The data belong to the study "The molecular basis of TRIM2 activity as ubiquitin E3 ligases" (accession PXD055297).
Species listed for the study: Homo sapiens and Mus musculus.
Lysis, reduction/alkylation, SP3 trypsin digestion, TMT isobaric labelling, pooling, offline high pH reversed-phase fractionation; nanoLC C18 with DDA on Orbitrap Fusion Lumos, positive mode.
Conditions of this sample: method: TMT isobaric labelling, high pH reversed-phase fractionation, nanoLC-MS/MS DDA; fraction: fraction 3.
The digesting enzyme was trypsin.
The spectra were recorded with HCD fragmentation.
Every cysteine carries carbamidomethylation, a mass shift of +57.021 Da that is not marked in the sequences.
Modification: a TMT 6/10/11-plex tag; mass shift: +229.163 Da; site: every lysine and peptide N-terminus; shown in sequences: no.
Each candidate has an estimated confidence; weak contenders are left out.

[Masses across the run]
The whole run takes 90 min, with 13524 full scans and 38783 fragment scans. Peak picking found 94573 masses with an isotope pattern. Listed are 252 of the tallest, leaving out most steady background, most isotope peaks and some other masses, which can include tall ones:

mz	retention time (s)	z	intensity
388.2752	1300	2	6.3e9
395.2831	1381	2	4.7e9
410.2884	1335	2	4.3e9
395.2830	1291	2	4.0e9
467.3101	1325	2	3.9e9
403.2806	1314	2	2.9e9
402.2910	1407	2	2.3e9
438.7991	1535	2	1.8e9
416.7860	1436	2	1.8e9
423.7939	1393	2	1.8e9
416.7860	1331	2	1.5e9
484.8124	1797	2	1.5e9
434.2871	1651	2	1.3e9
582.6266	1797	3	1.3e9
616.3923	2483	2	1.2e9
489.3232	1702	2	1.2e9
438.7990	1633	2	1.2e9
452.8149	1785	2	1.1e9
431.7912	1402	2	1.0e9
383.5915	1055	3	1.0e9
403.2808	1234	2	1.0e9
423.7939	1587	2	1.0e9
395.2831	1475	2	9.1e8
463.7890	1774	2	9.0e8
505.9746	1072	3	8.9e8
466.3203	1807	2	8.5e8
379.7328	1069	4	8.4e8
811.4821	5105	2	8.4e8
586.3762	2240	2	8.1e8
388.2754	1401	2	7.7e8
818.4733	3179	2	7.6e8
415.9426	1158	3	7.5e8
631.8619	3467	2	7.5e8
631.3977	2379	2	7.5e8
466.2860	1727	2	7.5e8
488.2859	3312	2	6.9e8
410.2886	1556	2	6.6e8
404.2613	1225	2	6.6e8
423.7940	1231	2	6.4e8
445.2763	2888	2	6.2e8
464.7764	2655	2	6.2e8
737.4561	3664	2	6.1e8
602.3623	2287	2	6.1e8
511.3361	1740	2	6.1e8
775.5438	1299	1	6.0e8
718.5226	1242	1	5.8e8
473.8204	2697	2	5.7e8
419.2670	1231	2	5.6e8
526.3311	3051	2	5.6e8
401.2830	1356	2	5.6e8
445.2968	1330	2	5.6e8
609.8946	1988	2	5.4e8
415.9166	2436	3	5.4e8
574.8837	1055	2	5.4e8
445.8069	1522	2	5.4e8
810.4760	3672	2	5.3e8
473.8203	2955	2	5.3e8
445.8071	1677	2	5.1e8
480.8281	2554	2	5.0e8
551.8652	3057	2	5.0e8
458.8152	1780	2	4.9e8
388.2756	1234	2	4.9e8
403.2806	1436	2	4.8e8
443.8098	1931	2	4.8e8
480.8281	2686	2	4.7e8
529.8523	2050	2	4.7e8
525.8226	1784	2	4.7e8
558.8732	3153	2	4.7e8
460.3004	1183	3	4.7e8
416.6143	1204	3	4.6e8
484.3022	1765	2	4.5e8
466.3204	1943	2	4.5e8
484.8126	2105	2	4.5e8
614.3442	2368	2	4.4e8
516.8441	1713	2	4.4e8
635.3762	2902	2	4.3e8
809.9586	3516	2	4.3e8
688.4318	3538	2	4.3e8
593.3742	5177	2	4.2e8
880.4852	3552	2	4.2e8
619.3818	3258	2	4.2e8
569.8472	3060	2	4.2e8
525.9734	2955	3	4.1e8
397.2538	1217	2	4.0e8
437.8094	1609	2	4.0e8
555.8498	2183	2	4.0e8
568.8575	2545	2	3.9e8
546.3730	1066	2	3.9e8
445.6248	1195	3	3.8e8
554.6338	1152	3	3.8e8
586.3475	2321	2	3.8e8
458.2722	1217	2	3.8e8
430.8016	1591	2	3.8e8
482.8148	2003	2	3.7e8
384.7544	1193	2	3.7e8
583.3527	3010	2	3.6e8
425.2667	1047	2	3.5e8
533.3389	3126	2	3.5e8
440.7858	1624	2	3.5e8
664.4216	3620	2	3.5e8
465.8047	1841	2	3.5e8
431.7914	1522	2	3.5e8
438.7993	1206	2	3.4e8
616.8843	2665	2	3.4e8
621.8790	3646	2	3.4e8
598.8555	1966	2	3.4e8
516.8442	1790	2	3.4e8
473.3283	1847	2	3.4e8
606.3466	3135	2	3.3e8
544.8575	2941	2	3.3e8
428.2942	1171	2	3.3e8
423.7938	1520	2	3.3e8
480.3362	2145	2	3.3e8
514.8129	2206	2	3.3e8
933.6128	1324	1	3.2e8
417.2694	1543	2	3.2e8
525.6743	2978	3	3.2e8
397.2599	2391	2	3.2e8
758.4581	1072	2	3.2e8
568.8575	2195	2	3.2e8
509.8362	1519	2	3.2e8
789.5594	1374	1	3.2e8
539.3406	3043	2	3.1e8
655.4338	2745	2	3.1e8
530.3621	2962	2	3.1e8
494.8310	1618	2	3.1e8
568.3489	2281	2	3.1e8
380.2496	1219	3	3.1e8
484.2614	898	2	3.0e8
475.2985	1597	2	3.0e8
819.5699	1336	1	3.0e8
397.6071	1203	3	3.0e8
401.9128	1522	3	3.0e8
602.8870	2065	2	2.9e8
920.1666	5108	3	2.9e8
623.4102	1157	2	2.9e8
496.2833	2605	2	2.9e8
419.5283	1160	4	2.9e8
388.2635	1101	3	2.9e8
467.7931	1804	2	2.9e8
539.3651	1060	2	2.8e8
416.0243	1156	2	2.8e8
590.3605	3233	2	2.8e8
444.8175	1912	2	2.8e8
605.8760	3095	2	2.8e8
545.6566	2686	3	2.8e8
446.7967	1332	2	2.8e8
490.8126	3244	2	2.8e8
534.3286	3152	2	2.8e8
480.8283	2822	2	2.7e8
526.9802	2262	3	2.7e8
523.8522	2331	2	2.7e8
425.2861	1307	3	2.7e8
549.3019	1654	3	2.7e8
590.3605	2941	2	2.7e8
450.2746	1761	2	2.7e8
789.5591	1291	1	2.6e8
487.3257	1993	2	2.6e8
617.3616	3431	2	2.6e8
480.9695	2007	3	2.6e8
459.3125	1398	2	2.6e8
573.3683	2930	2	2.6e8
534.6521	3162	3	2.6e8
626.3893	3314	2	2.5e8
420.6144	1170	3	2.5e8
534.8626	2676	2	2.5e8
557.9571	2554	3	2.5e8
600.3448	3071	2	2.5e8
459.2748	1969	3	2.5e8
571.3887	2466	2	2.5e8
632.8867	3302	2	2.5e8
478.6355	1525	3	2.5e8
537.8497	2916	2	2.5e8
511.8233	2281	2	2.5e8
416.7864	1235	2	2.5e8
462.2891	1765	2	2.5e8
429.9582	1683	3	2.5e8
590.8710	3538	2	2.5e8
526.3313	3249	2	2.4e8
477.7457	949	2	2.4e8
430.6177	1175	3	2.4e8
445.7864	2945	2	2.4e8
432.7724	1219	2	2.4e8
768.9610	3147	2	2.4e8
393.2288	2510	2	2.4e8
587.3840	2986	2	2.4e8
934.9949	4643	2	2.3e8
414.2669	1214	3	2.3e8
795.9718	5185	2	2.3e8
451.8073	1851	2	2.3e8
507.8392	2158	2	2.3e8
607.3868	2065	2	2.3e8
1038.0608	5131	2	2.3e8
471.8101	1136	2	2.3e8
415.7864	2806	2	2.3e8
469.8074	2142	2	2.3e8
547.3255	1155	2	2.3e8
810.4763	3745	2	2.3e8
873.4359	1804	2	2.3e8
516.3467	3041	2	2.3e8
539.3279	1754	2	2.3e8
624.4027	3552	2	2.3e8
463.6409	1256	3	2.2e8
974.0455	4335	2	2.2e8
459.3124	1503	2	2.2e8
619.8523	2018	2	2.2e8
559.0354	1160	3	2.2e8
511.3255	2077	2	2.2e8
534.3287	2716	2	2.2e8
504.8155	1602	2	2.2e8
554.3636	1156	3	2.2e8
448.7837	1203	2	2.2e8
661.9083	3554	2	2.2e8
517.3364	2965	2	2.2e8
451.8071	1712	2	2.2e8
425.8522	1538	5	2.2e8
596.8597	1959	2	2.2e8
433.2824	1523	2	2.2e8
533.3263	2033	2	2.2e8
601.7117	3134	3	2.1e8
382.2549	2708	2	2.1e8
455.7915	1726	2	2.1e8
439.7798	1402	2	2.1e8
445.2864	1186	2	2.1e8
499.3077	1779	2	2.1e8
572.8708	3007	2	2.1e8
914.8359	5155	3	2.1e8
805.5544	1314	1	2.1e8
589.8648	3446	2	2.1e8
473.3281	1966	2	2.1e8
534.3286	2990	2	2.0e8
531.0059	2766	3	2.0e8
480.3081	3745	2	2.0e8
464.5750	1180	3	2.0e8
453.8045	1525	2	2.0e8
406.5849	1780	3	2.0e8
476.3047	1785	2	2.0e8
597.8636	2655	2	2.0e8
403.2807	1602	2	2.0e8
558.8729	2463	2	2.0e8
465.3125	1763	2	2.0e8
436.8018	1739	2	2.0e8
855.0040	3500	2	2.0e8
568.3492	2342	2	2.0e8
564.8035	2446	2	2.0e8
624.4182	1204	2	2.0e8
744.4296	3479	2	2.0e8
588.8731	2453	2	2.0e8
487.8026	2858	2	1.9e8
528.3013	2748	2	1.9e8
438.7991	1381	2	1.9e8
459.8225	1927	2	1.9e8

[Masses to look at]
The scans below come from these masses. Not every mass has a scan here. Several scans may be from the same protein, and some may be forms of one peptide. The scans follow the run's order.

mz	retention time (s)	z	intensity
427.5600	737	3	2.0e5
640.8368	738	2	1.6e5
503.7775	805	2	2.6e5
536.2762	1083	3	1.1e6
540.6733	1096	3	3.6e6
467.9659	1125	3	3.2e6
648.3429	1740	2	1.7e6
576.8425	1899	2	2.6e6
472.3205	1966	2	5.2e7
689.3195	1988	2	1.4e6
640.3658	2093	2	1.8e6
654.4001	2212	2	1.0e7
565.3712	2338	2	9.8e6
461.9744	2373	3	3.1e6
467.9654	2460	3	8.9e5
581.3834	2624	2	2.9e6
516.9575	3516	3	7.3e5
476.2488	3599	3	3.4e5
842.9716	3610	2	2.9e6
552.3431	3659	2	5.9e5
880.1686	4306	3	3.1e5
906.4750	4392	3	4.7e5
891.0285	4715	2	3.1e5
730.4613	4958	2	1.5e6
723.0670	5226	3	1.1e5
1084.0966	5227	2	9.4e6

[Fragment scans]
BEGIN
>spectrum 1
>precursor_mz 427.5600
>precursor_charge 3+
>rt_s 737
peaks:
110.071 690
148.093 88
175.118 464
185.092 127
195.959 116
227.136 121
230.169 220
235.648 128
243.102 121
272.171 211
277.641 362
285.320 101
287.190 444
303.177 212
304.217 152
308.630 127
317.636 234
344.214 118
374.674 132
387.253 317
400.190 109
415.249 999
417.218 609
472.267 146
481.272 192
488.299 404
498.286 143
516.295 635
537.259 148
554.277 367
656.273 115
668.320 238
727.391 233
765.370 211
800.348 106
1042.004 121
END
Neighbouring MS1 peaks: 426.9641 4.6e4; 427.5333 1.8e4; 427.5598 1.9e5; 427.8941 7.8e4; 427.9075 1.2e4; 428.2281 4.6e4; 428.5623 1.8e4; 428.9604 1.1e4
Peak identities:
| m/z | ion |
|---|---|
| 175.118 | y1 |
| 303.177 | y2 |
| 417.218 | y3 |
| 554.277 | y4 |
| 277.641 | y4 2+ |
| 668.320 | y5 |
| 765.370 | y6 |
| 287.190 | b1 |
| 415.249 | b2 |
| 516.295 | b3 |
| 727.391 | b5 |
| 400.190 | y3-NH3 |
| 374.674 | y6-NH3 2+ |
| 498.286 | b3-H2O |
| 387.253 | a2 |
| 488.299 | a3 |
| 110.071 | imm(H) |
| 230.169 | cleaved tag |
Interpretation: GQTPNHNQR (0.99)
Protein: Sphingomyelin phosphodiesterase 3 (Smpd3, Q9JJY3)

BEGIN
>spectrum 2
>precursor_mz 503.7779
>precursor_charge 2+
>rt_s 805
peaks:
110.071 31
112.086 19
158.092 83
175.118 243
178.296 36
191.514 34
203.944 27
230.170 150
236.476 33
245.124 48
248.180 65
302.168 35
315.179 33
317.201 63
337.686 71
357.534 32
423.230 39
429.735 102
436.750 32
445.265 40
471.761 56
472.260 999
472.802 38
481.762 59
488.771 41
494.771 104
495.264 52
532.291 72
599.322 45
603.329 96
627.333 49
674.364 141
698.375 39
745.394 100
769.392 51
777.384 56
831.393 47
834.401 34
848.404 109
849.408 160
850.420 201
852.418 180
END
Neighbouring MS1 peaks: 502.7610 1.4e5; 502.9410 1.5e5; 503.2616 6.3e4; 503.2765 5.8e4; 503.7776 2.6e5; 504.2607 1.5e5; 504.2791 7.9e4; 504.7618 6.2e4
Peak identities:
| m/z | ion |
|---|---|
| 175.118 | y1 |
| 317.201 | b1 |
| 532.291 | b3 |
| 603.329 | b4 |
| 674.364 | b5 |
| 745.394 | b6 |
| 158.092 | y1-NH3 |
| 245.124 | y2-NH3 |
| 315.179 | y3-H2O |
| 494.771 | precursor-H2O 2+ |
| 495.264 | precursor-NH3 2+ |
| 112.086 | imm(R-NH3) |
| 230.170 | cleaved tag |
Interpretation: STNAAASR (0.85)
Protein: Arginine and glutamate-rich protein 1 (Arglu1, Q3UL36)

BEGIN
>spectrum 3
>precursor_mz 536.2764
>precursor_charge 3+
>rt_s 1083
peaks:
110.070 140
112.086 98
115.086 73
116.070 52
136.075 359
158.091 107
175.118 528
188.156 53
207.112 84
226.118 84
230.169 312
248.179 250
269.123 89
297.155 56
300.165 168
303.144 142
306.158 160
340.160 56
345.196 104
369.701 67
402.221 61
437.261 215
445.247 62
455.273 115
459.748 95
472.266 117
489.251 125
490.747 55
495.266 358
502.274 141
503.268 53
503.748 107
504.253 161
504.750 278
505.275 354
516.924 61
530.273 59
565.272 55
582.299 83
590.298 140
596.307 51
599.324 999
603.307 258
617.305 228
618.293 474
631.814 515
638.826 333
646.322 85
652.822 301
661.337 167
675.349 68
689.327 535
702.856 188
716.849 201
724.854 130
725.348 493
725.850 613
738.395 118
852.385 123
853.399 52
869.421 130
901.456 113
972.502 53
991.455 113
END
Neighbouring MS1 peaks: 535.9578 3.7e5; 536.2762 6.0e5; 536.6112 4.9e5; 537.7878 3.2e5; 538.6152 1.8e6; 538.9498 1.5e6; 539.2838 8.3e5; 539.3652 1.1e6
Peak identities:
| m/z | ion |
|---|---|
| 175.118 | y1 |
| 445.247 | y4 |
| 502.274 | y5 |
| 599.324 | y6 |
| 300.165 | y6 2+ |
| 459.748 | y8 2+ |
| 495.266 | y9 2+ |
| 603.307 | y11 2+ |
| 631.814 | y12 2+ |
| 345.196 | b1 |
| 402.221 | b2 |
| 489.251 | b3 |
| 618.293 | b4 |
| 689.327 | b5 |
| 852.385 | b6 |
| 504.750 | b7 2+ |
| 617.305 | b10 2+ |
| 652.822 | b11 2+ |
| 716.849 | b12 2+ |
| 158.091 | y1-NH3 |
| 582.299 | y6-NH3 |
| 738.395 | y7-NH3 |
| 369.701 | y7-NH3 2+ |
| 901.456 | y8-NH3 |
| 972.502 | y9-NH3 |
| 991.455 | b7-NH3 |
| 590.298 | a4 |
| 661.337 | a5 |
| 530.273 | precursor-H2O 3+ |
| 226.118 | int. PGA |
| 297.155 | int. PGAA |
| 112.086 | imm(R-NH3) |
| 136.075 | imm(Y) |
| 230.169 | cleaved tag |
Interpretation: DGSEAYRPGAAQR (0.99)
Protein: Serine/threonine-protein kinase MARK1 (Mark1, Q8VHJ5)

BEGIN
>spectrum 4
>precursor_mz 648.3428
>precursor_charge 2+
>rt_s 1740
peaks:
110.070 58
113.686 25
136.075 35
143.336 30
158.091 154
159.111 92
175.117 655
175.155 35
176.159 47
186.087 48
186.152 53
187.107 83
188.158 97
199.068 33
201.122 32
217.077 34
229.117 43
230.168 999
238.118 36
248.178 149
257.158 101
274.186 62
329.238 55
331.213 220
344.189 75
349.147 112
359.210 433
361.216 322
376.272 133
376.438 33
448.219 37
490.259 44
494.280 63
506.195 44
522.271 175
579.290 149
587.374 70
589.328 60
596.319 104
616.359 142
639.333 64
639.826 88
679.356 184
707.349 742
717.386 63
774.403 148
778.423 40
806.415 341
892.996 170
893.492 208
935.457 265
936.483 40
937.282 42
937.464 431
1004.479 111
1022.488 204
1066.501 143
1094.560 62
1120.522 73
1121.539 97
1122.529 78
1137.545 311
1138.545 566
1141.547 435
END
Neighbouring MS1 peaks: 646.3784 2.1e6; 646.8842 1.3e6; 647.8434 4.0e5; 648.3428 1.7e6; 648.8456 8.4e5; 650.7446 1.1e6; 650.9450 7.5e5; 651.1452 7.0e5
Peak identities:
| m/z | ion |
|---|---|
| 175.117 | y1 |
| 274.186 | y2 |
| 361.216 | y3 |
| 490.259 | y4 |
| 589.328 | y5 |
| 717.386 | y6 |
| 774.403 | y7 |
| 937.464 | y8 |
| 359.210 | b1 |
| 522.271 | b2 |
| 579.290 | b3 |
| 707.349 | b4 |
| 806.415 | b5 |
| 935.457 | b6 |
| 1022.488 | b7 |
| 158.091 | y1-NH3 |
| 257.158 | y2-NH3 |
| 344.189 | y3-NH3 |
| 1004.479 | b7-H2O |
| 331.213 | a1 |
| 494.280 | a2 |
| 679.356 | a4 |
| 778.423 | a5 |
| 639.333 | precursor-H2O 2+ |
| 639.826 | precursor-NH3 2+ |
| 159.111 | int. SV-CO |
| 186.087 | int. GQ |
| 187.107 | int. SV |
| 201.122 | int. VE-CO |
| 229.117 | int. VE |
| 349.147 | int. YGQ |
| 136.075 | imm(Y) |
| 230.168 | cleaved tag |
Interpretation: EYGQVESVR (0.99)
Protein: RNA-binding protein 34 (Rbm34, Q8C5L7)

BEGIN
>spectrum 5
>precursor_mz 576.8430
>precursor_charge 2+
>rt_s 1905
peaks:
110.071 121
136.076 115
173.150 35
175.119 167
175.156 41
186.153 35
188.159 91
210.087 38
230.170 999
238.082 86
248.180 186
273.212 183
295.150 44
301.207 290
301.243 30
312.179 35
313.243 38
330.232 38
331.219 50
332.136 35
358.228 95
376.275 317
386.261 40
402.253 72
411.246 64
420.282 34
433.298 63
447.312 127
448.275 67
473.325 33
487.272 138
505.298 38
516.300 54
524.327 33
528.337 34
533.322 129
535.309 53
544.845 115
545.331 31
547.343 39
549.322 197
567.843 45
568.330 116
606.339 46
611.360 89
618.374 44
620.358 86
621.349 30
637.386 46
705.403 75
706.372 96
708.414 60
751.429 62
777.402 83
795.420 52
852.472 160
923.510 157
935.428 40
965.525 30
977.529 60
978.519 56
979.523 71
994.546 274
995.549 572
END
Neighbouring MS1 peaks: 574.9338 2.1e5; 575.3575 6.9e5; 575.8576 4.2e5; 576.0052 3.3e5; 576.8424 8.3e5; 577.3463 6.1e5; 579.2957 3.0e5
Peak identities:
| m/z | ion |
|---|---|
| 376.275 | y1 |
| 433.298 | y2 |
| 547.343 | y3 |
| 618.374 | y4 |
| 705.403 | y5 |
| 852.472 | y6 |
| 301.207 | b1 |
| 448.275 | b2 |
| 535.309 | b3 |
| 606.339 | b4 |
| 777.402 | b6 |
| 273.212 | a1 |
| 420.282 | a2 |
| 567.843 | precursor-H2O 2+ |
| 568.330 | precursor-NH3 2+ |
| 230.170 | cleaved tag |
Interpretation: AFSANGK (0.99)
Protein: E3 ubiquitin-protein ligase HERC2 (Herc2, Q4U2R1)

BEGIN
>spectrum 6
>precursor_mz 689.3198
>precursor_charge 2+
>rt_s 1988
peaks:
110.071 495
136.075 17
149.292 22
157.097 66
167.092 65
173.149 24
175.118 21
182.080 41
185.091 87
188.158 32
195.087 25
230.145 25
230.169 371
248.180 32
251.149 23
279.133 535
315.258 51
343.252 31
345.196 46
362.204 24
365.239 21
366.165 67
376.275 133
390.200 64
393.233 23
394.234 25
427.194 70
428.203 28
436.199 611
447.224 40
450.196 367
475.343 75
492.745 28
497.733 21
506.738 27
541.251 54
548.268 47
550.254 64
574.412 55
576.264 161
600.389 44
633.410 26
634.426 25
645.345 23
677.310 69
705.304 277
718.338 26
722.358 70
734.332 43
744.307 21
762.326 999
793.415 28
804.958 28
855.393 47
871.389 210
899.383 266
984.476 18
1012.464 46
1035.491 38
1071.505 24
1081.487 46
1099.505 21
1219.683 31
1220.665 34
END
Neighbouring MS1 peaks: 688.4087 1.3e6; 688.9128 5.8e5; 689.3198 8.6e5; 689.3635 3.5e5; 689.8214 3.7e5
Peak identities:
| m/z | ion |
|---|---|
| 182.080 | y1 |
| 279.133 | y2 |
| 366.165 | y3 |
| 390.200 | b1 |
| 447.224 | b2 |
| 576.264 | b3 |
| 705.304 | b4 |
| 762.326 | b5 |
| 899.383 | b6 |
| 450.196 | b6 2+ |
| 1012.464 | b7 |
| 506.738 | b7 2+ |
| 1099.505 | b8 |
| 550.254 | b8 2+ |
| 497.733 | b7-H2O 2+ |
| 1081.487 | b8-H2O |
| 541.251 | b8-H2O 2+ |
| 362.204 | a1 |
| 548.268 | a3 |
| 677.310 | a4 |
| 734.332 | a5 |
| 871.389 | a6 |
| 984.476 | a7 |
| 1071.505 | a8 |
| 157.097 | int. SP-CO |
| 167.092 | int. GH-CO |
| 185.091 | int. SP |
| 195.087 | int. GH |
| 251.149 | int. HL |
| 110.071 | imm(H) |
| 136.075 | imm(Y) |
| 230.169 | cleaved tag |
Interpretation: CGEEGHLSPY (0.99)
Protein: Zinc finger CCHC domain-containing protein 3 (Zcchc3, Q8BPK2)

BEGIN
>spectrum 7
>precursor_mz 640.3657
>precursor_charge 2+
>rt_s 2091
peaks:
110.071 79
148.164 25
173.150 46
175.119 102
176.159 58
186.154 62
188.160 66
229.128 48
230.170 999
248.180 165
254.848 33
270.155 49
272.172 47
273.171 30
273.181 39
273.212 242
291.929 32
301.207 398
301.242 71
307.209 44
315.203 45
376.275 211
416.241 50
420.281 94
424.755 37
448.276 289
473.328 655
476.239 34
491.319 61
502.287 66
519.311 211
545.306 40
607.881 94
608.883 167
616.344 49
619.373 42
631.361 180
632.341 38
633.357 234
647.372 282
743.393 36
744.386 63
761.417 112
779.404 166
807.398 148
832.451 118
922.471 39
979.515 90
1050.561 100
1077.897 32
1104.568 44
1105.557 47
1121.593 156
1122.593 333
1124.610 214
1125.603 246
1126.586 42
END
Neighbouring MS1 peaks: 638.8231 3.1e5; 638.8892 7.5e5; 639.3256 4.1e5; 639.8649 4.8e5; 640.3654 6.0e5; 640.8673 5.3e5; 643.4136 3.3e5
Peak identities:
| m/z | ion |
|---|---|
| 376.275 | y1 |
| 473.328 | y2 |
| 633.357 | y3 |
| 761.417 | y4 |
| 832.451 | y5 |
| 979.515 | y6 |
| 301.207 | b1 |
| 448.276 | b2 |
| 519.311 | b3 |
| 647.372 | b4 |
| 807.398 | b5 |
| 744.386 | y4-NH3 |
| 273.212 | a1 |
| 420.281 | a2 |
| 491.319 | a3 |
| 619.373 | a4 |
| 779.404 | a5 |
| 631.361 | precursor-H2O 2+ |
| 230.170 | cleaved tag |
Interpretation: AFAQCPK (0.99)
Protein: Zinc finger CCHC domain-containing protein 3 (Zcchc3, Q8BPK2)

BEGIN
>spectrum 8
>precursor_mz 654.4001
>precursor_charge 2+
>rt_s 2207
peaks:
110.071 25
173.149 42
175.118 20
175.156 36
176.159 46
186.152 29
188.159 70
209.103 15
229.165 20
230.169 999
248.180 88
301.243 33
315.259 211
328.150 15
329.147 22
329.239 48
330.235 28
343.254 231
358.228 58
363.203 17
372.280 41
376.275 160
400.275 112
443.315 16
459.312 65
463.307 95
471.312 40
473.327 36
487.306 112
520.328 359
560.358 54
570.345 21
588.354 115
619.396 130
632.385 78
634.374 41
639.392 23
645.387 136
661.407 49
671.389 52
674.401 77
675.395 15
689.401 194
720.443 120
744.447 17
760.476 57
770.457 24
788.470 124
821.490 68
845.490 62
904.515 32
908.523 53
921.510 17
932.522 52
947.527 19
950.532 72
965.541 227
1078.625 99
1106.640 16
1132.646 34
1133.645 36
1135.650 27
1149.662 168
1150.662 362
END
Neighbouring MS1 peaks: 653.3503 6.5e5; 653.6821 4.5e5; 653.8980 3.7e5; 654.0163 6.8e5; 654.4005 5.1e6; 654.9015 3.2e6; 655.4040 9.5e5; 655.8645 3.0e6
Peak identities:
| m/z | ion |
|---|---|
| 376.275 | y1 |
| 463.307 | y2 |
| 520.328 | y3 |
| 619.396 | y4 |
| 720.443 | y5 |
| 821.490 | y6 |
| 908.523 | y7 |
| 965.541 | y8 |
| 343.254 | b1 |
| 400.275 | b2 |
| 487.306 | b3 |
| 588.354 | b4 |
| 689.401 | b5 |
| 788.470 | b6 |
| 845.490 | b7 |
| 932.522 | b8 |
| 947.527 | y8-H2O |
| 570.345 | b4-H2O |
| 671.389 | b5-H2O |
| 770.457 | b6-H2O |
| 315.259 | a1 |
| 372.280 | a2 |
| 459.312 | a3 |
| 560.358 | a4 |
| 661.407 | a5 |
| 760.476 | a6 |
| 230.169 | cleaved tag |
Interpretation: LGSTTVGSK (0.99)
Protein: Serine/threonine-protein kinase MARK1 (Mark1, Q8VHJ5)

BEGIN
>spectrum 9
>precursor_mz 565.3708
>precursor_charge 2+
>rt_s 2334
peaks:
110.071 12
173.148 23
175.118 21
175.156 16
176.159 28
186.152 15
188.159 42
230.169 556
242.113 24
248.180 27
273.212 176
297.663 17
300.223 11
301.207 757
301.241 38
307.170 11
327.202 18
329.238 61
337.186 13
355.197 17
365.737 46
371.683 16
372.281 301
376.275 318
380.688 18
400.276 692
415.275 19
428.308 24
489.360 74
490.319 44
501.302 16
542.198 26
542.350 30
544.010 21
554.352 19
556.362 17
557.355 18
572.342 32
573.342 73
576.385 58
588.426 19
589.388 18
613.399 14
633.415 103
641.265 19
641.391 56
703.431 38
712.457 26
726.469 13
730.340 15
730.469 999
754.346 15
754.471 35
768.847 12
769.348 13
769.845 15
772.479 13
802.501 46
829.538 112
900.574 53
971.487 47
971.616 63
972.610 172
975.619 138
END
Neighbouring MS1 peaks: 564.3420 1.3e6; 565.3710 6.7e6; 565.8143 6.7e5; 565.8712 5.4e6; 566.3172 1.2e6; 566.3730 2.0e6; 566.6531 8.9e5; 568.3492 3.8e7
Peak identities:
| m/z | ion |
|---|---|
| 376.275 | y1 |
| 489.360 | y2 |
| 576.385 | y3 |
| 633.415 | y4 |
| 730.469 | y5 |
| 365.737 | y5 2+ |
| 829.538 | y6 |
| 415.275 | y6 2+ |
| 301.207 | b1 |
| 400.276 | b2 |
| 554.352 | b4 |
| 641.391 | b5 |
| 754.471 | b6 |
| 712.457 | y5-H2O |
| 273.212 | a1 |
| 372.281 | a2 |
| 726.469 | a6 |
| 556.362 | precursor-H2O 2+ |
| 242.113 | int. PGS |
| 355.197 | int. PGSI |
| 230.169 | cleaved tag |
Interpretation: AVPGSIK (0.65); else AVPGSLK (0.30)
These differ only by I and L, which have the same mass.
Protein: Sphingomyelin phosphodiesterase 3 (Smpd3, Q9JJY3) (or a close relative)

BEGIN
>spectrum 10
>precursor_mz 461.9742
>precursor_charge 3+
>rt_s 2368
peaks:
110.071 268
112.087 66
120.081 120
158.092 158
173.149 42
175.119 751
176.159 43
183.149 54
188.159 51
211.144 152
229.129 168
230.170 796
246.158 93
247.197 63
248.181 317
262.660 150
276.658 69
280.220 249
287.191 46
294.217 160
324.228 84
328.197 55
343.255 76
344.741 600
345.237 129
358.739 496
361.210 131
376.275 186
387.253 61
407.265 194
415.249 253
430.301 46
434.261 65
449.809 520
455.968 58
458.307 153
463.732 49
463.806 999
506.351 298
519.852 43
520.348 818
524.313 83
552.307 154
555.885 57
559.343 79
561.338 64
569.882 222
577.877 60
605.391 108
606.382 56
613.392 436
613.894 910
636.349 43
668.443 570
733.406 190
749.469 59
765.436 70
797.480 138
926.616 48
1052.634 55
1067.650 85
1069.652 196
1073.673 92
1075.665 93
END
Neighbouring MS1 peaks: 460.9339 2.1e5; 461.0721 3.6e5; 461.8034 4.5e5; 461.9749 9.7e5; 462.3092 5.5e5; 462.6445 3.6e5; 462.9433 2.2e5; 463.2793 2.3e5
Peak identities:
| m/z | ion |
|---|---|
| 175.119 | y1 |
| 246.158 | y2 |
| 458.307 | y4 |
| 668.443 | y6 |
| 797.480 | y7 |
| 294.217 | b1 2+ |
| 358.739 | b2 2+ |
| 407.265 | b3 2+ |
| 463.806 | b4 2+ |
| 520.348 | b5 2+ |
| 569.882 | b6 2+ |
| 158.092 | y1-NH3 |
| 229.129 | y2-NH3 |
| 328.197 | y3-NH3 |
| 455.968 | precursor-H2O 3+ |
| 324.228 | int. PLI |
| 112.087 | imm(R-NH3) |
| 230.170 | cleaved tag |
Interpretation: KEPLIVAR (0.99)
Protein: Probable cysteine--tRNA ligase, mitochondrial (Cars2, Q8BYM8)

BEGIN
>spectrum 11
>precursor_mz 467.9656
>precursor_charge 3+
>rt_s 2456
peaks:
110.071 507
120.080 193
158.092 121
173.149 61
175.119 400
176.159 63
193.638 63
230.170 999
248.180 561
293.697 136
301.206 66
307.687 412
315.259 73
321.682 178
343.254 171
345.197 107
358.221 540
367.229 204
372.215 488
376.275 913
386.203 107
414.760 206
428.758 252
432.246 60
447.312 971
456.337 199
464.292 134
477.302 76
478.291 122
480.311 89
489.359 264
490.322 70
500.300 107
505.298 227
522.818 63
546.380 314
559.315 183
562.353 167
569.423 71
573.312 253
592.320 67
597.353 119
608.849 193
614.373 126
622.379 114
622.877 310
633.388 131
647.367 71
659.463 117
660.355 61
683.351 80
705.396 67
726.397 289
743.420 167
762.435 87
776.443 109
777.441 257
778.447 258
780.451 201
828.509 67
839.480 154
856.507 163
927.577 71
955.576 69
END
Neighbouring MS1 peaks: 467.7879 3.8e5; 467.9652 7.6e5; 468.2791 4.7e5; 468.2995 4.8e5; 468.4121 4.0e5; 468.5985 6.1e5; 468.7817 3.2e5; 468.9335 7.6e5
Peak identities:
| m/z | ion |
|---|---|
| 376.275 | y1 |
| 447.312 | y2 |
| 546.380 | y3 |
| 659.463 | y4 |
| 193.638 | b1 2+ |
| 743.420 | b4 |
| 372.215 | b4 2+ |
| 856.507 | b5 |
| 428.758 | b5 2+ |
| 955.576 | b6 |
| 478.291 | b6 2+ |
| 500.300 | y7-NH3 2+ |
| 597.353 | b3-NH3 |
| 726.397 | b4-NH3 |
| 839.480 | b5-NH3 |
| 505.298 | b7-NH3 2+ |
| 828.509 | a5 |
| 927.577 | a6 |
| 230.170 | cleaved tag |
Interpretation: RVEELVAK (0.99)
Protein: Arginine and glutamate-rich protein 1 (Arglu1, Q3UL36)

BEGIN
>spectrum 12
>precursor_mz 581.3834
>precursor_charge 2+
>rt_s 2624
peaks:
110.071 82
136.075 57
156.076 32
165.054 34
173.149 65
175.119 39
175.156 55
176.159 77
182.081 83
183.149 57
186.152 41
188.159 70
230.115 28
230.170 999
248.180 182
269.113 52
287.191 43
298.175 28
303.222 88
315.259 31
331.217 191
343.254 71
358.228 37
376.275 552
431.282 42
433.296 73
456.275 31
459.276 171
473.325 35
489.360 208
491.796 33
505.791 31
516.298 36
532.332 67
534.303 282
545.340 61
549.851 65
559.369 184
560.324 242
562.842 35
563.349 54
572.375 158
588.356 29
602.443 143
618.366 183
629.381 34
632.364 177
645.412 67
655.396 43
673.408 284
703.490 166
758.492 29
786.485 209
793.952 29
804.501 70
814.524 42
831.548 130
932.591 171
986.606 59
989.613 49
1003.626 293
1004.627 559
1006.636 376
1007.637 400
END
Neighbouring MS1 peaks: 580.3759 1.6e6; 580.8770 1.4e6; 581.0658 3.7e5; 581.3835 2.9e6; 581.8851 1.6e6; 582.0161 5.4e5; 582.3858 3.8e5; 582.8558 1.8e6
Peak identities:
| m/z | ion |
|---|---|
| 376.275 | y1 |
| 489.360 | y2 |
| 602.443 | y3 |
| 703.490 | y4 |
| 831.548 | y6 |
| 331.217 | b1 |
| 459.276 | b3 |
| 560.324 | b4 |
| 673.408 | b5 |
| 786.485 | b6 |
| 814.524 | y6-NH3 |
| 655.396 | b5-H2O |
| 303.222 | a1 |
| 431.282 | a3 |
| 532.332 | a4 |
| 645.412 | a5 |
| 758.492 | a6 |
| 572.375 | precursor-H2O 2+ |
| 230.115 | int. GAT |
| 230.170 | cleaved tag |
Interpretation: TGATILK (0.45); else TGTAILK (0.30)
Two adjacent residues could be the other way round.

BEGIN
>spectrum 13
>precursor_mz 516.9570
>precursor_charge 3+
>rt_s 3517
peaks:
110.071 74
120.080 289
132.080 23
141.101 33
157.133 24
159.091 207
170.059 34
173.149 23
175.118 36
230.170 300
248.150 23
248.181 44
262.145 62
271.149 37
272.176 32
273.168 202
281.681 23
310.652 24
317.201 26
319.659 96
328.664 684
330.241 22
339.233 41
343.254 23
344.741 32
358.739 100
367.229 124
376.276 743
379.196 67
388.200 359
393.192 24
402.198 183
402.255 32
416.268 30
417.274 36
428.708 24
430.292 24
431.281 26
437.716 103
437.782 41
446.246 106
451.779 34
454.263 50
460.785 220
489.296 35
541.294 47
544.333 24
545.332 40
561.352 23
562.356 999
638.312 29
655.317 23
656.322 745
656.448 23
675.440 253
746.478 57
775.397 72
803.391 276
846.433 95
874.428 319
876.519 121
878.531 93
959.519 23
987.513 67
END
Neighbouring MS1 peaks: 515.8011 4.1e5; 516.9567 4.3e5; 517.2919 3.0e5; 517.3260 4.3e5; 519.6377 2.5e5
Peak identities:
| m/z | ion |
|---|---|
| 376.276 | y1 |
| 562.356 | y2 |
| 281.681 | y2 2+ |
| 675.440 | y3 |
| 746.478 | y4 |
| 367.229 | b1 |
| 454.263 | b2 |
| 541.294 | b3 |
| 271.149 | b3 2+ |
| 656.322 | b4 |
| 328.664 | b4 2+ |
| 803.391 | b5 |
| 402.198 | b5 2+ |
| 874.428 | b6 |
| 437.716 | b6 2+ |
| 987.513 | b7 |
| 545.332 | y2-NH3 |
| 273.168 | y2-NH3 2+ |
| 876.519 | y5-NH3 |
| 262.145 | b3-H2O 2+ |
| 638.312 | b4-H2O |
| 319.659 | b4-H2O 2+ |
| 393.192 | b5-H2O 2+ |
| 428.708 | b6-H2O 2+ |
| 339.233 | a1 |
| 775.397 | a5 |
| 846.433 | a6 |
| 959.519 | a7 |
| 110.071 | imm(H) |
| 120.080 | imm(F) |
| 159.091 | imm(W) |
| 230.170 | cleaved tag |
Interpretation: HSSDFALWK (0.99)
Protein: Probable cysteine--tRNA ligase, mitochondrial (Cars2, Q8BYM8)

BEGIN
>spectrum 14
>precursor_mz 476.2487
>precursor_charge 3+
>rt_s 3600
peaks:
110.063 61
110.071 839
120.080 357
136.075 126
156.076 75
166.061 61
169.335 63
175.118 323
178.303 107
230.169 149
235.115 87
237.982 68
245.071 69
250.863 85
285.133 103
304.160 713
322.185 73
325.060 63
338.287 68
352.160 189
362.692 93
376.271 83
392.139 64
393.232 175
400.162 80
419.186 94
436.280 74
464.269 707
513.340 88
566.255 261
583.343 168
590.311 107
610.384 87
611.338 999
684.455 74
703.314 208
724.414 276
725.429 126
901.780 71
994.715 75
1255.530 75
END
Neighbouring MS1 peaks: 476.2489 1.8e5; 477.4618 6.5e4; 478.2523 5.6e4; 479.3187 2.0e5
Peak identities:
| m/z | ion |
|---|---|
| 175.118 | y1 |
| 304.160 | y2 |
| 419.186 | y3 |
| 566.255 | y4 |
| 703.314 | y5 |
| 352.160 | y5 2+ |
| 393.232 | b1 |
| 464.269 | b2 |
| 611.338 | b3 |
| 724.414 | b4 |
| 583.343 | a3 |
| 285.133 | int. HF |
| 400.162 | int. HFD |
| 110.071 | imm(H) |
| 120.080 | imm(F) |
| 136.075 | imm(Y) |
| 230.169 | cleaved tag |
Interpretation: YAFIHFDER (0.99)
Protein: Heterogeneous nuclear ribonucleoprotein Q (Syncrip, Q7TMK9)

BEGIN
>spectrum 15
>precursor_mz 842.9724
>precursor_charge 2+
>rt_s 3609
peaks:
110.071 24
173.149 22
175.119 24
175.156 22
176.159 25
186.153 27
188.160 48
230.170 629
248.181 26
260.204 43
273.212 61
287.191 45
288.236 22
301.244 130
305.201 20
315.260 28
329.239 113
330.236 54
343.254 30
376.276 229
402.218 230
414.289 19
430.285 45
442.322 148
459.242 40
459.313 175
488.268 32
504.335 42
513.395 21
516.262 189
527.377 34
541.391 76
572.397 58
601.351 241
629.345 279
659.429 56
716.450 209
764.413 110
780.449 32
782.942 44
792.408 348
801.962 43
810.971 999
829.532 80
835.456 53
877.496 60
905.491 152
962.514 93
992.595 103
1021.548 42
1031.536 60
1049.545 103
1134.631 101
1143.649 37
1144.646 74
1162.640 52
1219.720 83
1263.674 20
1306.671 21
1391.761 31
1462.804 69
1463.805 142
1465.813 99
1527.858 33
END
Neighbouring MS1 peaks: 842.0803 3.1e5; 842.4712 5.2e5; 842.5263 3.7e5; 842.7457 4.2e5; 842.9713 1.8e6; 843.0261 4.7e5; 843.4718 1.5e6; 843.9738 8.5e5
Peak identities:
| m/z | ion |
|---|---|
| 376.276 | y1 |
| 780.449 | y5 |
| 287.191 | b1 |
| 402.218 | b2 |
| 459.242 | b3 |
| 516.262 | b4 |
| 629.345 | b5 |
| 792.408 | b6 |
| 905.491 | b7 |
| 962.514 | b8 |
| 1049.545 | b9 |
| 1162.640 | b10 |
| 459.313 | y2-CH4SO |
| 572.397 | y3-CH4SO |
| 659.429 | y4-CH4SO |
| 716.450 | y5-CH4SO |
| 829.532 | y6-CH4SO |
| 992.595 | y7-CH4SO |
| 1219.720 | y10-CH4SO |
| 1031.536 | b9-H2O |
| 488.268 | a4 |
| 601.351 | a5 |
| 764.413 | a6 |
| 877.496 | a7 |
| 1021.548 | a9 |
| 1134.631 | a10 |
| 810.971 | precursor-CH4SO 2+ |
| 230.170 | cleaved tag |
Interpretation: GDGGIYIGSIM(ox)K (0.99)
Protein: Segment polarity protein dishevelled homolog DVL-2 (Dvl2, Q60838) (or a close relative)

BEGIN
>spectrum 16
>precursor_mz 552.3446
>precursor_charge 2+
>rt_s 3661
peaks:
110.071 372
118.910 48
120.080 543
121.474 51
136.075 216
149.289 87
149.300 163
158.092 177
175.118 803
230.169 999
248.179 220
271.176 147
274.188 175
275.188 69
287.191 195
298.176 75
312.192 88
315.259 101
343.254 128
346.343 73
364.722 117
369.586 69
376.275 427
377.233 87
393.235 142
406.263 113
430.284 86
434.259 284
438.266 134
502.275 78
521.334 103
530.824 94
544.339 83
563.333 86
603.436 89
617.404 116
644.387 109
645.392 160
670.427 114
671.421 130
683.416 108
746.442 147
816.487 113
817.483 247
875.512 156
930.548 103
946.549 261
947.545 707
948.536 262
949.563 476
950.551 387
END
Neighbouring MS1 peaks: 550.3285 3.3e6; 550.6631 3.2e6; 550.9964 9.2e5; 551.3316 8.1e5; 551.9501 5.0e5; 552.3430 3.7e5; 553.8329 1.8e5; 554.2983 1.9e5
Peak identities: nothing assigned
Interpretation: unassigned

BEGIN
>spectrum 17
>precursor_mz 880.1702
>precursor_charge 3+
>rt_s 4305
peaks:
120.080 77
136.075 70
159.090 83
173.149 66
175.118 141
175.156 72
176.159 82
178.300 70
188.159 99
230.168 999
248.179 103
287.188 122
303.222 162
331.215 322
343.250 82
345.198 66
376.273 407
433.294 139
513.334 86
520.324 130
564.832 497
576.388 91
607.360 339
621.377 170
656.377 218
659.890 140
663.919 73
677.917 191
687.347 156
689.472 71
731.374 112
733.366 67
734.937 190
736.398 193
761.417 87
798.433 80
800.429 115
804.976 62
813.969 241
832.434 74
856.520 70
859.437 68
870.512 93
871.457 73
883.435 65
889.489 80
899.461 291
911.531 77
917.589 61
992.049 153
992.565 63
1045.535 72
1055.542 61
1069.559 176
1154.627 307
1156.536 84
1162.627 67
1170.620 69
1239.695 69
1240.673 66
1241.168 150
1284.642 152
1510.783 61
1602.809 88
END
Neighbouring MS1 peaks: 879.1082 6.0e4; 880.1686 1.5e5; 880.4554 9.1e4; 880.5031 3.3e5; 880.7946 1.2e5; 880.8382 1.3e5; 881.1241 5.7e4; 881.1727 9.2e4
Peak identities:
| m/z | ion |
|---|---|
| 376.273 | y1 |
| 433.294 | y2 |
| 520.324 | y3 |
| 607.360 | y4 |
| 736.398 | y5 |
| 899.461 | y6 |
| 1069.559 | y8 |
| 1170.620 | y9 |
| 1284.642 | y10 |
| 992.049 | y14 2+ |
| 1154.627 | y17 2+ |
| 331.215 | b1 |
| 656.377 | b4 |
| 564.832 | b6 2+ |
| 621.377 | b7 2+ |
| 677.917 | b8 2+ |
| 734.937 | b9 2+ |
| 813.969 | b11 2+ |
| 870.512 | b12 2+ |
| 303.222 | a1 |
| 911.531 | int. PLDKDL |
| 136.075 | imm(Y) |
| 230.168 | cleaved tag |
Interpretation: TPLDKDLINTGIYESSGK (0.99)
Protein: E3 ubiquitin-protein ligase HERC2 (Herc2, Q4U2R1)

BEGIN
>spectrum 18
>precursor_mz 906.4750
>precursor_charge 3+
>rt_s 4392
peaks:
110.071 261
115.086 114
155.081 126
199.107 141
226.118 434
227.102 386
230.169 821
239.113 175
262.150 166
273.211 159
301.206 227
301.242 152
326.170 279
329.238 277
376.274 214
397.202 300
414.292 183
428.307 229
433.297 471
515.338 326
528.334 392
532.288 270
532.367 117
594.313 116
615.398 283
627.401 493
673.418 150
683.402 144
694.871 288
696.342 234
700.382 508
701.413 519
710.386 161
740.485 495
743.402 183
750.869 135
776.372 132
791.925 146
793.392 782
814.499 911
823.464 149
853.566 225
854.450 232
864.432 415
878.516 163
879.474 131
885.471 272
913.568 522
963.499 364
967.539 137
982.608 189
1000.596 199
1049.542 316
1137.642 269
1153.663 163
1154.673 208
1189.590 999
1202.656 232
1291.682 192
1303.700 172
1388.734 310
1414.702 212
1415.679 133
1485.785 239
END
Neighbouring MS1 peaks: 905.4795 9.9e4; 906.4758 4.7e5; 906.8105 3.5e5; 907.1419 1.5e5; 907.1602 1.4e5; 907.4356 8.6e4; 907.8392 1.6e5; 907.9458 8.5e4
Peak identities:
| m/z | ion |
|---|---|
| 262.150 | y2 |
| 696.342 | y6 |
| 793.392 | y7 |
| 397.202 | y7 2+ |
| 864.432 | y8 |
| 963.499 | y9 |
| 1189.590 | y11 |
| 1414.702 | y13 |
| 329.238 | b1 |
| 428.307 | b2 |
| 515.338 | b3 |
| 701.413 | b4 |
| 814.499 | b5 |
| 913.568 | b6 |
| 1000.596 | b7 |
| 1202.656 | b9 |
| 1303.700 | b10 |
| 776.372 | y7-NH3 |
| 683.402 | b4-H2O |
| 301.242 | a1 |
| 673.418 | a4 |
| 199.107 | int. TP |
| 226.118 | int. PQ |
| 227.102 | int. PE |
| 326.170 | int. PEV |
| 110.071 | imm(H) |
| 230.169 | cleaved tag |
Interpretation: VVSWLVSSDTPQPEVAPPAHESR (0.99)
Protein: Segment polarity protein dishevelled homolog DVL-2 (Dvl2, Q60838)

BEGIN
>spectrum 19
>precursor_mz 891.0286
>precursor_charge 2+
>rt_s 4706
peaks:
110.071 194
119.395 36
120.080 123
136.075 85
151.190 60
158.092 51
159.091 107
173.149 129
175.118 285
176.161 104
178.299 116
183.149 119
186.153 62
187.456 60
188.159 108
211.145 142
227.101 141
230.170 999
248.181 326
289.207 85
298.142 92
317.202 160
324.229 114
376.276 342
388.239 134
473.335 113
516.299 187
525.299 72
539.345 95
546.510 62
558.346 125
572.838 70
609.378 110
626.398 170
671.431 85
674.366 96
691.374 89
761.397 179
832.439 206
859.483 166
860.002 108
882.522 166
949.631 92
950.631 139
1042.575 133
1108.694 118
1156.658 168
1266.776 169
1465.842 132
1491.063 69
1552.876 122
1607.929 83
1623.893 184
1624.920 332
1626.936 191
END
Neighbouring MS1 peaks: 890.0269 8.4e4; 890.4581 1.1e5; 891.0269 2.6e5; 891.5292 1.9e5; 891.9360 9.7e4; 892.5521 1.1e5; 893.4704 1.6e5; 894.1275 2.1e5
Peak identities:
| m/z | ion |
|---|---|
| 175.118 | y1 |
| 626.398 | y5 |
| 949.631 | y8 |
| 317.202 | b1 |
| 388.239 | b2 |
| 516.299 | b3 |
| 674.366 | b5 |
| 761.397 | b6 |
| 832.439 | b7 |
| 1042.575 | b9 |
| 158.092 | y1-NH3 |
| 609.378 | y5-NH3 |
| 289.207 | a1 |
| 882.522 | precursor-NH3 2+ |
| 324.229 | int. PLL |
| 230.170 | cleaved tag |
Interpretation: SAQGTSAPLLPLLQR (0.99)
Protein: E3 ubiquitin-protein ligase HERC2 (Herc2, Q4U2R1)

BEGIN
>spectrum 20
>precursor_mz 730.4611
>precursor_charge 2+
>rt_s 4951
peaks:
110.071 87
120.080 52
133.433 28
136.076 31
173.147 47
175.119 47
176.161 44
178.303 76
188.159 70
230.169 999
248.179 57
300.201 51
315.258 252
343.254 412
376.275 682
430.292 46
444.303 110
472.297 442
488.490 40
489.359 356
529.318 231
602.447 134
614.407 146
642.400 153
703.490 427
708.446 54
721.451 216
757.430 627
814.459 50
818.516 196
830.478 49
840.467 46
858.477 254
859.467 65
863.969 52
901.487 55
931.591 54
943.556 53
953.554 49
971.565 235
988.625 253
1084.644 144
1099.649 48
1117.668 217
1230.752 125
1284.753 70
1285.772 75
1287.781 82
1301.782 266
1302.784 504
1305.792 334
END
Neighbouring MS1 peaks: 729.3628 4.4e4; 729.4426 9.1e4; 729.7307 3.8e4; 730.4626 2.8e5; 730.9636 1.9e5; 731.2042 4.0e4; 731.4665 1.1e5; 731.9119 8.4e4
Peak identities:
| m/z | ion |
|---|---|
| 376.275 | y1 |
| 489.359 | y2 |
| 602.447 | y3 |
| 703.490 | y4 |
| 818.516 | y5 |
| 931.591 | y6 |
| 988.625 | y7 |
| 1117.668 | y8 |
| 343.254 | b1 |
| 472.297 | b2 |
| 529.318 | b3 |
| 642.400 | b4 |
| 757.430 | b5 |
| 858.477 | b6 |
| 971.565 | b7 |
| 1084.644 | b8 |
| 1099.649 | y8-H2O |
| 840.467 | b6-H2O |
| 953.554 | b7-H2O |
| 315.258 | a1 |
| 444.303 | a2 |
| 614.407 | a4 |
| 830.478 | a6 |
| 721.451 | precursor-H2O 2+ |
| 230.169 | cleaved tag |
Interpretation: LEGIDTILK (0.99)
Protein: E3 ubiquitin-protein ligase HERC2 (Herc2, Q4U2R1) (or a close relative)

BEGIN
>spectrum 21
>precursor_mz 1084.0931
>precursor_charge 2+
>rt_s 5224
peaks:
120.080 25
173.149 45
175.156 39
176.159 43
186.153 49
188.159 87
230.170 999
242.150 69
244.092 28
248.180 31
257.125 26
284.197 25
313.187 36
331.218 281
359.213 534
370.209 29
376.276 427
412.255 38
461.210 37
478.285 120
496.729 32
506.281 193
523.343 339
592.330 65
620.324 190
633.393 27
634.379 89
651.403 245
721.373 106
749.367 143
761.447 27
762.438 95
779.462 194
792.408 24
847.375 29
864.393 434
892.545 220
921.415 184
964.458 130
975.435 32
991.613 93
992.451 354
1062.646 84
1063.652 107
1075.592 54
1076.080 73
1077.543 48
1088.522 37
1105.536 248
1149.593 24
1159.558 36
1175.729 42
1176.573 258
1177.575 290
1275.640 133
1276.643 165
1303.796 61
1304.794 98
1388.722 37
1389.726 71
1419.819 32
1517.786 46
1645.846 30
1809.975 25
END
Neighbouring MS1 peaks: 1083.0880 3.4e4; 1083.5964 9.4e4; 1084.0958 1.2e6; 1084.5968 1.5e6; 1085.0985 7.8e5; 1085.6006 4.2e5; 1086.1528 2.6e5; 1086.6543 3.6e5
Peak identities:
| m/z | ion |
|---|---|
| 376.276 | y1 |
| 523.343 | y2 |
| 651.403 | y3 |
| 779.462 | y4 |
| 892.545 | y5 |
| 991.613 | y6 |
| 1062.646 | y7 |
| 1175.729 | y8 |
| 1303.796 | y10 |
| 359.213 | b1 |
| 506.281 | b2 |
| 620.324 | b3 |
| 749.367 | b4 |
| 864.393 | b5 |
| 921.415 | b6 |
| 992.451 | b7 |
| 1105.536 | b8 |
| 1176.573 | b9 |
| 1275.640 | b10 |
| 1388.722 | b11 |
| 633.393 | y3-H2O |
| 634.379 | y3-NH3 |
| 761.447 | y4-H2O |
| 762.438 | y4-NH3 |
| 847.375 | b5-NH3 |
| 331.218 | a1 |
| 478.285 | a2 |
| 592.330 | a3 |
| 721.373 | a4 |
| 964.458 | a7 |
| 1077.543 | a8 |
| 242.150 | int. LQ |
| 244.092 | int. NE |
| 257.125 | int. QQ |
| 284.197 | int. LAV |
| 313.187 | int. GALA |
| 370.209 | int. LQQ |
| 412.255 | int. AVLQ |
| 120.080 | imm(F) |
| 230.170 | cleaved tag |
| 1063.652 | y7 M+1 |
| 1177.575 | b9 M+1 |
| 1276.643 | b10 M+1 |
Interpretation: EFNEDGALAVLQQFK (0.99)
Protein: Heterogeneous nuclear ribonucleoprotein Q (Syncrip, Q7TMK9)

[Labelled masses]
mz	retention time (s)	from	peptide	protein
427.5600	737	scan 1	GQTPNHNQR	Smpd3
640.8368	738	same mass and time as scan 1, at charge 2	GQTPNHNQR	Smpd3
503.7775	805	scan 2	STNAAASR	Arglu1
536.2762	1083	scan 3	DGSEAYRPGAAQR	Mark1
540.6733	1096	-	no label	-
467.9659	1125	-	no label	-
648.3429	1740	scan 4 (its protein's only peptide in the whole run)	EYGQVESVR	Rbm34 (rests on one peptide)
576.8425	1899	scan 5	AFSANGK	Herc2
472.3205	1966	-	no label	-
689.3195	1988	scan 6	CGEEGHLSPY	Zcchc3
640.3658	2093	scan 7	AFAQCPK	Zcchc3
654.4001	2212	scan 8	LGSTTVGSK	Mark1
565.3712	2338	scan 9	AVPGSIK (I or L uncertain)	Smpd3 (or a close relative)
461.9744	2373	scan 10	KEPLIVAR	Cars2
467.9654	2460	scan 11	RVEELVAK	Arglu1
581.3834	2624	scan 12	TGATILK (only a guess)	-
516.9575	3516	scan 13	HSSDFALWK	Cars2
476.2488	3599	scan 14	YAFIHFDER	Syncrip
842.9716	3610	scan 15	GDGGIYIGSIM(ox)K	Dvl2 (or a close relative)
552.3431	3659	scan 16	no label	-
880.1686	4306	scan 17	TPLDKDLINTGIYESSGK	Herc2
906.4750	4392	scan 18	VVSWLVSSDTPQPEVAPPAHESR	Dvl2
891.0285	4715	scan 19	SAQGTSAPLLPLLQR	Herc2
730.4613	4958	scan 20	LEGIDTILK	Herc2 (or a close relative)
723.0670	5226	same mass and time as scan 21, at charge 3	EFNEDGALAVLQQFK	Syncrip
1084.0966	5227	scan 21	EFNEDGALAVLQQFK	Syncrip

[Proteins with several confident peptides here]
- Scans 1 and 9: 2 peptides of Sphingomyelin phosphodiesterase 3 (Smpd3, Q9JJY3). These scans cover residues 198-204 and 275-283 of its 655 residues. 1 of the peptides could also come from a close relative.
- Scans 2 and 11: 2 peptides of Arginine and glutamate-rich protein 1 (Arglu1, Q3UL36). These scans cover residues 60-67 and 131-138 of its 271 residues.
- Scans 3 and 8: 2 peptides of Serine/threonine-protein kinase MARK1 (Mark1, Q8VHJ5). These scans cover residues 461-469 and 571-583 of its 795 residues.
- Scans 5, 17, 19 and 20: 4 peptides of E3 ubiquitin-protein ligase HERC2 (Herc2, Q4U2R1). These scans cover residues 330-344, 987-1004, 1670-1678 and 2672-2678 of its 4836 residues. 1 of the peptides could also come from a close relative.
- Scans 6 and 7: 2 peptides of Zinc finger CCHC domain-containing protein 3 (Zcchc3, Q8BPK2). These scans cover residues 353-362 and 378-384 of its 400 residues.
- Scans 10 and 13: 2 peptides of Probable cysteine--tRNA ligase, mitochondrial (Cars2, Q8BYM8). These scans cover residues 47-54 and 210-218 of its 551 residues.
- Scans 14 and 21: 2 peptides of Heterogeneous nuclear ribonucleoprotein Q (Syncrip, Q7TMK9). These scans cover residues 67-81 and 373-381 of its 623 residues.
- Scans 15 and 18: 2 peptides of Segment polarity protein dishevelled homolog DVL-2 (Dvl2, Q60838). These scans cover residues 85-107 and 290-301 of its 736 residues. 1 of the peptides could also come from a close relative.